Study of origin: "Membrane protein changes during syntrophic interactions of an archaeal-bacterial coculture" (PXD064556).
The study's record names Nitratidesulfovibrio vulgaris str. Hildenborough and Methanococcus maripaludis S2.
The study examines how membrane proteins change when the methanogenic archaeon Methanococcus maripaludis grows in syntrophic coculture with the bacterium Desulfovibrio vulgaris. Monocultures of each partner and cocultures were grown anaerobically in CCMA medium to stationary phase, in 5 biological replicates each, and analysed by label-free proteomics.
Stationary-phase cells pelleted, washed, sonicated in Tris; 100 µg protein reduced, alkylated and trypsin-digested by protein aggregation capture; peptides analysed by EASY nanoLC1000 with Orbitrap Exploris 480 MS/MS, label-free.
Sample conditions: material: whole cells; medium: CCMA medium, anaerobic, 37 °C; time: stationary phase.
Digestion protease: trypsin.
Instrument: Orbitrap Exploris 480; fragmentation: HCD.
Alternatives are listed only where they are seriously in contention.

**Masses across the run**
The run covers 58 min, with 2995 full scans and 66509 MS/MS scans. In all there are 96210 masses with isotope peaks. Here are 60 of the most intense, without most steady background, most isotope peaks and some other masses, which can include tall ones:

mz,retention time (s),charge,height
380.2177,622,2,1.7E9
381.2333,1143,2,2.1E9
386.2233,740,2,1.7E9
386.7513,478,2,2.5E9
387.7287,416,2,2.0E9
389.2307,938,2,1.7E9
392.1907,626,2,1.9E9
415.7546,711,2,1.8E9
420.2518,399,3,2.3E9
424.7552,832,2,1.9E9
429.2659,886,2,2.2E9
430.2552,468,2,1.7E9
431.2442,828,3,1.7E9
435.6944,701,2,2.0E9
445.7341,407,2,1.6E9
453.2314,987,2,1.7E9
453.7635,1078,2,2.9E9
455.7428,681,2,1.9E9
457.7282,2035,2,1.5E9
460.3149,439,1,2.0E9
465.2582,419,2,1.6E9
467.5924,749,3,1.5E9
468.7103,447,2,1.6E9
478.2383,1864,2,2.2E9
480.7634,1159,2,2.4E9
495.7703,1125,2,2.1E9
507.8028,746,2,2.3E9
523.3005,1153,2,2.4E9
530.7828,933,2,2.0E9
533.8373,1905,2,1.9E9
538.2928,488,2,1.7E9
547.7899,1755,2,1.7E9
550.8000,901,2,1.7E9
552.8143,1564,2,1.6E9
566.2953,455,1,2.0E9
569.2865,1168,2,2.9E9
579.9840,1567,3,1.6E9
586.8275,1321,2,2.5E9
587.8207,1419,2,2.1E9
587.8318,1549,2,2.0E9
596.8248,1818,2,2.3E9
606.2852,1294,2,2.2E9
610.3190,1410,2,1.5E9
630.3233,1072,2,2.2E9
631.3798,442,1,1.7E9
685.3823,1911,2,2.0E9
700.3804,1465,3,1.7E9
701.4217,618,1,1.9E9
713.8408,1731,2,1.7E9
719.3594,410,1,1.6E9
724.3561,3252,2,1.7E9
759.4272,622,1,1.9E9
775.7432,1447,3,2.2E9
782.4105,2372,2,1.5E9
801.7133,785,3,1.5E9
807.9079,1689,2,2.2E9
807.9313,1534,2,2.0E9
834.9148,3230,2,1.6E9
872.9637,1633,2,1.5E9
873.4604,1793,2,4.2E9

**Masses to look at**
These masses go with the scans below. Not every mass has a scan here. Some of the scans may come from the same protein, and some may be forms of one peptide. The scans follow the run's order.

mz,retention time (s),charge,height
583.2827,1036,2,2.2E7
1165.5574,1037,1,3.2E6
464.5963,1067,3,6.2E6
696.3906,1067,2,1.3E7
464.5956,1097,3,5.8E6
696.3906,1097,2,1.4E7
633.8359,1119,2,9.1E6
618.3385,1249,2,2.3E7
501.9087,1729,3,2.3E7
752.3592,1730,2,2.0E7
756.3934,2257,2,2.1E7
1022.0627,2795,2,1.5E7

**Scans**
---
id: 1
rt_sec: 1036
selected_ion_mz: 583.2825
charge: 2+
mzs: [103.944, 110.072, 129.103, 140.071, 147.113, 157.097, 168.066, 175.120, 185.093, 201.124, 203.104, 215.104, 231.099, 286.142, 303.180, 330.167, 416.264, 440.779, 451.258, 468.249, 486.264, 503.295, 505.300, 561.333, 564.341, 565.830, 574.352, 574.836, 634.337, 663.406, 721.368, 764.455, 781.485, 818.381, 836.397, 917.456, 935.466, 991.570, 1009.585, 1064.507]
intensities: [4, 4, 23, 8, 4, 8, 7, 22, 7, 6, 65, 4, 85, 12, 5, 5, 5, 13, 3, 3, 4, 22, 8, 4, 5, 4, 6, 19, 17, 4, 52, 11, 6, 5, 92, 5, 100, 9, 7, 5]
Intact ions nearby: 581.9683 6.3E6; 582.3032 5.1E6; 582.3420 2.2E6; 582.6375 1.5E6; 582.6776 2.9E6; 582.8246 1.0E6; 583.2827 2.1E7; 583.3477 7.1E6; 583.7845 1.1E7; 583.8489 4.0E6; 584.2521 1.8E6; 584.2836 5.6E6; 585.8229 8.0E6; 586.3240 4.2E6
Peak labels: 175.120: y1 +R, 303.180: y2 +Q, 416.264: y3 +L, 503.295: y4 +S, 634.337: y5 +M, 721.368: y6 +S, 836.397: y7 +D, 935.466: y8 +V, 1064.507: y9 +E, 231.099: b2 +TE, 330.167: b3 +V, 486.264: y4-NH3, 818.381: y7-H2O, 917.456: y8-H2O, 203.104: a2, 201.124: internal SL, 215.104: internal VD
Hits: {"TEVDSMSLQR": "99%"}
From: Peptidase, M16 family, putative (DVU_2379, Q729H2, Nitratidesulfovibrio vulgaris)

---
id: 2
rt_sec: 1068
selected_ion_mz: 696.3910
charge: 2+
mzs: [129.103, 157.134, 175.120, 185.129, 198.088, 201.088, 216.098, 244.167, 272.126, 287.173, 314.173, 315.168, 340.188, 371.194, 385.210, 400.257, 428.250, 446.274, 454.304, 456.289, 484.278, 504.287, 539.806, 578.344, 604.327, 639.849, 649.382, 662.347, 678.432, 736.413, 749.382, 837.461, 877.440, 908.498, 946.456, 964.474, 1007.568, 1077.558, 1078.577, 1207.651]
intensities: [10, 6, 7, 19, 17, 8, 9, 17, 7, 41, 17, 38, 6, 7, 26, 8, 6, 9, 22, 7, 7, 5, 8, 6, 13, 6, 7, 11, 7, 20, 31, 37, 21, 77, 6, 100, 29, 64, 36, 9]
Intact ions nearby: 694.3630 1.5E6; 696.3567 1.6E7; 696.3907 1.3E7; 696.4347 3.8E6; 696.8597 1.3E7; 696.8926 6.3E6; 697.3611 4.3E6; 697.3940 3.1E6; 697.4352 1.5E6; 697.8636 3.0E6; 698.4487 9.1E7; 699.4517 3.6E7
Peak labels: 175.120: y1 +R, 578.344: y4 +FQK, 649.382: y5 +A, 736.413: y6 +S, 837.461: y7 +T, 908.498: y8 +A, 1007.568: y9 +V, 504.287: y9(2+), 539.806: y10(2+) +A, 1207.651: y11 +E, 604.327: y11(2+), 639.849: y12(2+) +A, 185.129: b2 +LA, 314.173: b3 +E, 385.210: b4 +A, 484.278: b5 +V, 157.134: a2, 272.126: internal AEA, 371.194: internal AEAV
Hits: {"LAEAVATSAFQKR": "99%"}
From: Peptidase, M16 family, putative (DVU_2379, Q729H2, Nitratidesulfovibrio vulgaris)
Probable co-eluting peptide: ASGVISQSTDLASR/2 at m/z 696.36, with 216.098: b3, 315.168: b4, 428.250: b5, 446.274: y4, 662.347: y6, 749.382: y7, 877.440: y8, 946.456: b10, 964.474: y9, 1077.558: y10

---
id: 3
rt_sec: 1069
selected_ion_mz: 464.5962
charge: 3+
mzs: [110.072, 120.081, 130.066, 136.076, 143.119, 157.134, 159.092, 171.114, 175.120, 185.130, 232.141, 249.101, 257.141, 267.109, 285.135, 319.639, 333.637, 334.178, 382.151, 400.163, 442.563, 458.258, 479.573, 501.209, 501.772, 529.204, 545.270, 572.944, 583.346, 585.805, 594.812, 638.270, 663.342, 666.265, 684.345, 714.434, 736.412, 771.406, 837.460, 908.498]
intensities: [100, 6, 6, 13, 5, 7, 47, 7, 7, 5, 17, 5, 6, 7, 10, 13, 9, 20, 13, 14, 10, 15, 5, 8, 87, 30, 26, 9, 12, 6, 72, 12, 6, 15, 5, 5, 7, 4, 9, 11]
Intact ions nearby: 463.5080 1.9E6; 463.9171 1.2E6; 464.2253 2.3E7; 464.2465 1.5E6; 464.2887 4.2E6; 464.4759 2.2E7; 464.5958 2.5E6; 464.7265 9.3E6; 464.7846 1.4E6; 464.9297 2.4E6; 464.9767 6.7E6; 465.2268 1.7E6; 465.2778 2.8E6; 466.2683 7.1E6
Same neutral mass as scan 2, in a different charge state and at about the same time. Shared peaks include scan 2's b2, y1, y6, y7 and y8.
Peak labels: 175.120: y1 +R, 736.412: y6, 837.460: y7 +T, 908.498: y8 +A, 185.130: b2 +LA, 157.134: a2, 120.081: F immonium
Hits: {"LAEAVATSAFQKR": "90%"}
From: Peptidase, M16 family, putative (DVU_2379, Q729H2, Nitratidesulfovibrio vulgaris)
Probable co-eluting peptide: HFDEHWSTLRPSEGR/4 at m/z 464.23, with 232.141: y2, 285.135: b2, 400.163: b3, 529.204: b4, 545.270: y5, 666.265: b5

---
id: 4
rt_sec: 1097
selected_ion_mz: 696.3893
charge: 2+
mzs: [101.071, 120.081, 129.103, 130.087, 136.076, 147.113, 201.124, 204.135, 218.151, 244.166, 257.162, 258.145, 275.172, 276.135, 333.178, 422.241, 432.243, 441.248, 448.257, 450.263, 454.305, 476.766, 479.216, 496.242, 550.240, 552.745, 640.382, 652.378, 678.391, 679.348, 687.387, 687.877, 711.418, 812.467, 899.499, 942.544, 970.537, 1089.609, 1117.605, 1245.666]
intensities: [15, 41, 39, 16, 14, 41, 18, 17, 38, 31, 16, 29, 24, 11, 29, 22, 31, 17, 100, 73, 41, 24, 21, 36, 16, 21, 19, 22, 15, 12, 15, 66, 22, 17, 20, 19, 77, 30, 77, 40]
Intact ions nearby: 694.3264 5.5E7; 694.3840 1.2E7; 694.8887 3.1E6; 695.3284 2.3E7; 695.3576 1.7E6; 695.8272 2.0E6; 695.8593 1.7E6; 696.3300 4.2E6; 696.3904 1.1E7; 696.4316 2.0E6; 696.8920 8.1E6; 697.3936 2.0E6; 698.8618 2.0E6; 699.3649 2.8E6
Peak labels: 147.113: y1 +K, 275.172: y2 +Q, 422.241: y3 +F, 640.382: b6, 711.418: b7 +A, 812.467: b8 +T, 899.499: b9 +S, 970.537: b10 +A, 1117.605: b11 +F, 1245.666: b12 +Q, 129.103: y1-H2O, 130.087: y1-NH3, 257.162: y2-H2O, 258.145: y2-NH3, 441.248: b9-H2O(2+), 476.766: b10-H2O(2+), 942.544: a10, 1089.609: a11, 687.387: p-H2O(2+), 687.877: p-NH3(2+), 276.135: internal FQ, 101.071: Q immonium, 120.081: F immonium
Hits: {"RLAEAVATSAFQK": "99%"}
From: Peptidase, M16 family, putative (DVU_2379, Q729H2, Nitratidesulfovibrio vulgaris)

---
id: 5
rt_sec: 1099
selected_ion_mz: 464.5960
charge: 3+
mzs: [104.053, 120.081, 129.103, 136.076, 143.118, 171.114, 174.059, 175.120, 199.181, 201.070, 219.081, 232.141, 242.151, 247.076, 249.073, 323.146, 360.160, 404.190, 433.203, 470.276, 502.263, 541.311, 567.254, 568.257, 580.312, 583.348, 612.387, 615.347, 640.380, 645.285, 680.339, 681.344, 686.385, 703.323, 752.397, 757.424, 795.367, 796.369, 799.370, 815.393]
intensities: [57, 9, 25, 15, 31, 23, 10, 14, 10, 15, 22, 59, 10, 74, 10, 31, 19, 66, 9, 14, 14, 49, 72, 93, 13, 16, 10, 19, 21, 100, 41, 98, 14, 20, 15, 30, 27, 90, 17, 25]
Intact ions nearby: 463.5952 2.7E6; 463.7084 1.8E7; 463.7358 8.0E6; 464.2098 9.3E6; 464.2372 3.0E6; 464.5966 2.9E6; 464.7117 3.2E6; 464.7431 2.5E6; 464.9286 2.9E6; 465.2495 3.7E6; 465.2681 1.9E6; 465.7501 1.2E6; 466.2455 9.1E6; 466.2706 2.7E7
Peak labels: 580.312: y5, 752.397: y7 +AT, 470.276: b4, 541.311: b5 +A, 640.380: b6 +V, 129.103: y1-H2O, 612.387: a6, 120.081: F immonium
Hits: {"RLAEAVATSAFQK": "90%"}
From: Peptidase, M16 family, putative (DVU_2379, Q729H2, Nitratidesulfovibrio vulgaris)
Probable co-eluting peptide: MDLYGDGR/2 at m/z 463.71, with 175.120: y1, 232.141: y2, 247.076: b2, 360.160: b3, 404.190: y4, 567.254: y5, 680.339: y6, 795.367: y7

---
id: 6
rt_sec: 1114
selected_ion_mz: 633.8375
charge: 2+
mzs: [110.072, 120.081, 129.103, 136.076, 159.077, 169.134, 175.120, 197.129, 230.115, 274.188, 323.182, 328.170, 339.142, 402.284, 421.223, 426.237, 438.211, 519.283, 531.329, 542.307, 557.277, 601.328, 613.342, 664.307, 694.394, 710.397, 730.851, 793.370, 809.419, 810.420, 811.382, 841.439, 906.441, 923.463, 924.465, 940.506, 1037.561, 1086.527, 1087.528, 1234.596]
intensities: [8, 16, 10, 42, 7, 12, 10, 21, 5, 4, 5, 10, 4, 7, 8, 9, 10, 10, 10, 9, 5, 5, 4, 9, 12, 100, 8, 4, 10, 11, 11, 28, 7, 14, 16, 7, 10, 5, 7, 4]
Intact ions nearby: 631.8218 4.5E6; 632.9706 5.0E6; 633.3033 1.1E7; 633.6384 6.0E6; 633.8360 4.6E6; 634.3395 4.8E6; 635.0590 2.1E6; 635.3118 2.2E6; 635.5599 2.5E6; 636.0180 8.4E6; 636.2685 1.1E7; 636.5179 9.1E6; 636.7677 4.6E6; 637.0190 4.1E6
Peak labels: 175.120: y1 +R, 274.188: y2 +V, 542.307: y5 +PGN, 613.342: y6 +A, 710.397: y7 +P, 841.439: y8 +M, 421.223: y8(2+), 940.506: y9 +V, 1037.561: y10 +P, 519.283: y10(2+), 159.077: b2 +TG, 230.115: b3 +A, 426.237: b5 +PV, 557.277: b6 +M, 169.134: internal PV-CO, 197.129: internal PV, 328.170: internal PVM
Hits: {"TGAPVMPAPGNVR": "99%"}
From: Peptidase, M16 family, putative (DVU_2379, Q729H2, Nitratidesulfovibrio vulgaris)
Probable co-eluting peptide: VGGHSPEFYNDYEKVR/3 at m/z 632.97, with 402.284: y3, 438.211: b5, 531.329: y4, 664.307: b7, 694.394: y5, 809.419: y6, 811.382: b8, 923.463: y7, 1086.527: y8

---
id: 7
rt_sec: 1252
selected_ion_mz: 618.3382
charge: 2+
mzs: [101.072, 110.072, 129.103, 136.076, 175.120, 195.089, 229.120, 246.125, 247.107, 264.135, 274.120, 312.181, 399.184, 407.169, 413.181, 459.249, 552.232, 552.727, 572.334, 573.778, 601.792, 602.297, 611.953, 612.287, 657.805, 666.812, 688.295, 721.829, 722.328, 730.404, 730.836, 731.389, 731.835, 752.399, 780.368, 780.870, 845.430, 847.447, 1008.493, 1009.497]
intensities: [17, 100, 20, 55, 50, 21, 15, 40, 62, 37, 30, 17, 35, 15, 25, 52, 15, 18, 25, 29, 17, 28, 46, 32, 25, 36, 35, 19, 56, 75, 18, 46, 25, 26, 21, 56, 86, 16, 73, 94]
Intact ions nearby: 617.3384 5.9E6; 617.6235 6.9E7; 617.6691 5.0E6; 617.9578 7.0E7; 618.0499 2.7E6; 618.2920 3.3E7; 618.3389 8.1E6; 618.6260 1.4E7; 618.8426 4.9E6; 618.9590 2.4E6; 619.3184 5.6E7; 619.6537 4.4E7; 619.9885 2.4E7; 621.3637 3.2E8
Peak labels: 752.399: y7, 129.103: y1-H2O, 101.072: Q immonium
Hits: {"LAEAVATSAFQK": "60%"}
From: Peptidase, M16 family, putative (DVU_2379, Q729H2, Nitratidesulfovibrio vulgaris), if the peptide is right
Probable co-eluting peptide: QYVEEGHYDGTIFHR/3 at m/z 617.62, with 175.120: y1, 459.249: y3, 572.334: y4, 730.404: y6, 845.430: y7, 1008.493: y8

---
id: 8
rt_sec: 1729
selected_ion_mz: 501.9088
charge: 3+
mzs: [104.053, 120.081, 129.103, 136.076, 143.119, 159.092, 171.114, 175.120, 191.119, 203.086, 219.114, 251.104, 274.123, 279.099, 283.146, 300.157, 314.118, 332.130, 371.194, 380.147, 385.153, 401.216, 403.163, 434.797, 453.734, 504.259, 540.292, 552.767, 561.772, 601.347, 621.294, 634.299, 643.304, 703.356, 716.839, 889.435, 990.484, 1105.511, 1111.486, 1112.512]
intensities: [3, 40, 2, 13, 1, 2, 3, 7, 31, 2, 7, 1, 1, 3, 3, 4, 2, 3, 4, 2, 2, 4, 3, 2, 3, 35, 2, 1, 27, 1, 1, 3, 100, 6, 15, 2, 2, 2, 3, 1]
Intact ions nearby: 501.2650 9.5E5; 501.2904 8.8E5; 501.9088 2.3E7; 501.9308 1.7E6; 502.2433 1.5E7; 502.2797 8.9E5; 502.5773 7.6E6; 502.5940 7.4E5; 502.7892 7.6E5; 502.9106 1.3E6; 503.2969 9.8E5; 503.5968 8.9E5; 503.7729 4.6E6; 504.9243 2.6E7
Peak labels: 175.120: y1 +R, 401.216: y3 +PE, 453.734: y6(2+) +WYR, 504.259: y7(2+) +T, 561.772: y8(2+) +D, 643.304: y9(2+) +Y, 716.839: y10(2+) +F, 219.114: b2 +AF, 540.292: y4-NH3, 703.356: y5-NH3, 889.435: y6-NH3, 990.484: y7-NH3, 1105.511: y8-NH3, 552.767: y8-H2O(2+), 634.299: y9-H2O(2+), 191.119: a2, 251.104: internal YD-CO, 279.099: internal YD, 380.147: internal YDT, 385.153: internal DTW-H2O, 403.163: internal DTW, 120.081: F immonium, 136.076: Y immonium, 159.092: W immonium
Hits: {"AFYDTWYRPER": "99%"}
From: Peptidase, M16 family, putative (DVU_2379, Q729H2, Nitratidesulfovibrio vulgaris)

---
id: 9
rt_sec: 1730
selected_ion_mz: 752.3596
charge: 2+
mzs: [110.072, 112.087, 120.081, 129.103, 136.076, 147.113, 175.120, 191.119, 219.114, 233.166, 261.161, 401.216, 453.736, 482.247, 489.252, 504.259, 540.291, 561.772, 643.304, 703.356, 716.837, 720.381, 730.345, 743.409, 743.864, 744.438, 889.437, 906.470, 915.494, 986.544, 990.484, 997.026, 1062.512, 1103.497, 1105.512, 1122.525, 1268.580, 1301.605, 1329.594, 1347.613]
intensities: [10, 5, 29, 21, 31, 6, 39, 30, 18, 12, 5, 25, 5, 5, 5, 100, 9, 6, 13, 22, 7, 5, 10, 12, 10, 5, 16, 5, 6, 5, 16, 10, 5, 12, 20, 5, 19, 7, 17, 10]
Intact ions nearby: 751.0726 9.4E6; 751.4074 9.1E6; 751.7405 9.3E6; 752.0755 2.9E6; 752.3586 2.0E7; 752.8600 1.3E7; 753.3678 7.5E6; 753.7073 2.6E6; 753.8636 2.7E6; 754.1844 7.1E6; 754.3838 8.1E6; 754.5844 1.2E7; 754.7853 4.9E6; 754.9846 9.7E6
Same neutral mass as scan 8, in a different charge state and at about the same time. The peaks in common include that scan's b2, y1, y3, y6(2+), y7(2+), y8(2+), y9(2+) and y10(2+).
Peak labels: 175.120: y1 +R, 401.216: y3 +PE, 720.381: y5 +YR, 453.736: y6(2+) +W, 504.259: y7(2+) +T, 561.772: y8(2+) +D, 643.304: y9(2+) +Y, 716.837: y10(2+) +F, 219.114: b2 +AF, 1103.497: b8, 1329.594: b10 +PE, 540.291: y4-NH3, 703.356: y5-NH3, 889.437: y6-NH3, 990.484: y7-NH3, 1105.512: y8-NH3, 1268.580: y9-NH3, 191.119: a2, 1301.605: a10, 112.087: R-NH3 immonium, 120.081: F immonium, 136.076: Y immonium
Hits: {"AFYDTWYRPER": "99%"}
From: Peptidase, M16 family, putative (DVU_2379, Q729H2, Nitratidesulfovibrio vulgaris)

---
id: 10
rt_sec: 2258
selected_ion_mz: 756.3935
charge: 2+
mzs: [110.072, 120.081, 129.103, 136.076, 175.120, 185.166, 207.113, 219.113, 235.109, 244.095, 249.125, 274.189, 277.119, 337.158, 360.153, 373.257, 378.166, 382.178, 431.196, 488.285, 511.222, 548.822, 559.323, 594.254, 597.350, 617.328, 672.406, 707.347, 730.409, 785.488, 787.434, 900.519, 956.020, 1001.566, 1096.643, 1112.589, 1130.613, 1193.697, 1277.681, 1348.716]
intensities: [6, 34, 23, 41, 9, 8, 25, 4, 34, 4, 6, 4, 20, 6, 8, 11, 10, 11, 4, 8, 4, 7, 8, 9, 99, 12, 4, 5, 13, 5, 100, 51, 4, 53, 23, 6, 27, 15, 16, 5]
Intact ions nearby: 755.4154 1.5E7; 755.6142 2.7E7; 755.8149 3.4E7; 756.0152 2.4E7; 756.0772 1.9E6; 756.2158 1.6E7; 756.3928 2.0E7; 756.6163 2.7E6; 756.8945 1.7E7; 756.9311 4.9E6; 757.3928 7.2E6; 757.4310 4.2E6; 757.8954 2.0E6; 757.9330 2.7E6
Peak labels: 175.120: y1 +R, 274.189: y2 +V, 373.257: y3 +V, 488.285: y4 +D, 617.328: y5 +E, 730.409: y6 +L, 787.434: y7 +G, 900.519: y8 +I, 1001.566: y9 +T, 1130.613: y10 +E, 1277.681: y11 +F, 1348.716: y12 +A, 235.109: b2 +YA, 382.178: b3 +F, 511.222: b4 +E, 1112.589: y10-H2O, 594.254: b5-H2O, 707.347: b6-H2O, 207.113: a2, 219.113: internal AF, 249.125: internal FE-CO, 277.119: internal FE, 378.166: internal FET, 120.081: F immonium, 136.076: Y immonium
Hits: {"YAFETIGLEDVVR": "99%"}
From: Peptidase, M16 family, putative (DVU_2379, Q729H2, Nitratidesulfovibrio vulgaris)
Probable co-eluting peptide: GVYPPVDILPSLSR/2 at m/z 756.93, with 559.323: y5, 672.406: y6, 785.488: y7, 1096.643: y10, 1193.697: y11

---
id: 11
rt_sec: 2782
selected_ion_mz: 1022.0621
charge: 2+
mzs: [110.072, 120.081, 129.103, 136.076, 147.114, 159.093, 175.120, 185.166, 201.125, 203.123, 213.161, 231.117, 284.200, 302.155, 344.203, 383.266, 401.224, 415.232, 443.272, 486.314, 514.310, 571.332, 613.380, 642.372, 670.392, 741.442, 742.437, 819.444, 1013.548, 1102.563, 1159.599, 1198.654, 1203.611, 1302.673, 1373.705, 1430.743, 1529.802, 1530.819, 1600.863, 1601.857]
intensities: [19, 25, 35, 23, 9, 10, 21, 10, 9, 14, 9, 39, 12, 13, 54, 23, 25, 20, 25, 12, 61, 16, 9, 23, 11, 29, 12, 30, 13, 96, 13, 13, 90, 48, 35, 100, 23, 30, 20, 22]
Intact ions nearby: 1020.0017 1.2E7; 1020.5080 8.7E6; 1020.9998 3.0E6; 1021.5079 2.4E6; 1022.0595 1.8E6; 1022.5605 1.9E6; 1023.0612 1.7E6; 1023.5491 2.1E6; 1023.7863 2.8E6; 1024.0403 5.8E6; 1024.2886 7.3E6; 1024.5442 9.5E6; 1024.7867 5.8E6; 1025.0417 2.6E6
Peak labels: 175.120: y1 +R, 819.444: y7, 1102.563: y10 +PAD, 1203.611: y11 +T, 1302.673: y12 +V, 1373.705: y13 +A, 1430.743: y14 +G, 1529.802: y15 +V, 1600.863: y16 +A, 231.117: b2 +MV, 344.203: b3 +L, 443.272: b4 +V, 514.310: b5 +A, 613.380: b6 +V, 670.392: b7 +G, 741.442: b8 +A, 203.123: a2, 486.314: a5, 1013.548: p-NH3(2+), 185.166: internal VL-CO, 201.125: internal VT, 213.161: internal VL, 284.200: internal LVA, 383.266: internal VLVA, 1601.857: y16 13C
Hits: {"MVLVAVGAVTPADLATMVER": "99%"}
From: Peptidase, M16 family, putative (DVU_2379, Q729H2, Nitratidesulfovibrio vulgaris)

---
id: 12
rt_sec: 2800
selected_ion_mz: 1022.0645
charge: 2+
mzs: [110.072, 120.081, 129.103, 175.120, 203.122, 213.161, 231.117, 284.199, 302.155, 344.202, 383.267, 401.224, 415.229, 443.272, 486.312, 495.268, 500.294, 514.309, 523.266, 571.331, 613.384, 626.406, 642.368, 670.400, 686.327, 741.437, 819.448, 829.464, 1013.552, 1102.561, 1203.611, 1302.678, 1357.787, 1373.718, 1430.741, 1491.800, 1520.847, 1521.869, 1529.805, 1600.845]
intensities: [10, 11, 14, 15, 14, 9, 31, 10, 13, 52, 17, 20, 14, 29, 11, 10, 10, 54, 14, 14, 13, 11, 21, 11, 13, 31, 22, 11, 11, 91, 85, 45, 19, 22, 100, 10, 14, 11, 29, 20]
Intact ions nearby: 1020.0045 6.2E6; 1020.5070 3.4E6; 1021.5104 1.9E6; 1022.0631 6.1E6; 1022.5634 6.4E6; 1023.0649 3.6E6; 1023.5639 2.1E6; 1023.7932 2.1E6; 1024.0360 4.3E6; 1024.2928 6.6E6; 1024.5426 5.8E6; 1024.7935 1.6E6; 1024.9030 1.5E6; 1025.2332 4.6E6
Same precursor as scan 11 and at about the same time. The peaks in common include scan 11's y7, y10, y11, y12, y13, y14, y15 and y16.
Peak labels: 175.120: y1 +R, 819.448: y7, 1102.561: y10 +PAD, 1203.611: y11 +T, 1302.678: y12 +V, 1373.718: y13 +A, 1430.741: y14 +G, 1529.805: y15 +V, 1600.845: y16 +A, 231.117: b2 +MV, 344.202: b3 +L, 443.272: b4 +V, 514.309: b5 +A, 613.384: b6 +V, 670.400: b7 +G, 741.437: b8 +A, 203.122: a2, 486.312: a5, 1013.552: p-NH3(2+), 213.161: internal VL, 284.199: internal LVA, 383.267: internal VLVA
Hits: {"MVLVAVGAVTPADLATMVER": "99%"}
From: Peptidase, M16 family, putative (DVU_2379, Q729H2, Nitratidesulfovibrio vulgaris)

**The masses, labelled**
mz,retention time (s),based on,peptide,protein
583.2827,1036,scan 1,TEVDSMSLQR,"Peptidase, M16 family, putative (Q729H2)"
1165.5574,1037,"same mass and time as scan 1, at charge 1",TEVDSMSLQR,"Peptidase, M16 family, putative (Q729H2)"
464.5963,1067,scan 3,LAEAVATSAFQKR,"Peptidase, M16 family, putative (Q729H2)"
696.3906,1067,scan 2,LAEAVATSAFQKR,"Peptidase, M16 family, putative (Q729H2)"
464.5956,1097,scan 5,RLAEAVATSAFQK,"Peptidase, M16 family, putative (Q729H2)"
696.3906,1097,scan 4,RLAEAVATSAFQK,"Peptidase, M16 family, putative (Q729H2)"
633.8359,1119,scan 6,TGAPVMPAPGNVR,"Peptidase, M16 family, putative (Q729H2)"
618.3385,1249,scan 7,LAEAVATSAFQK (uncertain),"Peptidase, M16 family, putative (Q729H2), if the peptide is right"
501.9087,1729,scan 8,AFYDTWYRPER,"Peptidase, M16 family, putative (Q729H2)"
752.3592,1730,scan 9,AFYDTWYRPER,"Peptidase, M16 family, putative (Q729H2)"
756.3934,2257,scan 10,YAFETIGLEDVVR,"Peptidase, M16 family, putative (Q729H2)"
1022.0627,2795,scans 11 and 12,MVLVAVGAVTPADLATMVER,"Peptidase, M16 family, putative (Q729H2)"

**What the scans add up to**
- Scans 1, 2, 3, 4, 5, 6, 8, 9, 10, 11 and 12: 7 peptides of Peptidase, M16 family, putative (DVU_2379, Q729H2, Nitratidesulfovibrio vulgaris). These scans cover residues 231-243, 252-282, 291-303, 331-340 and 342-355 of its 1005 residues. Scan 7 may belong here too.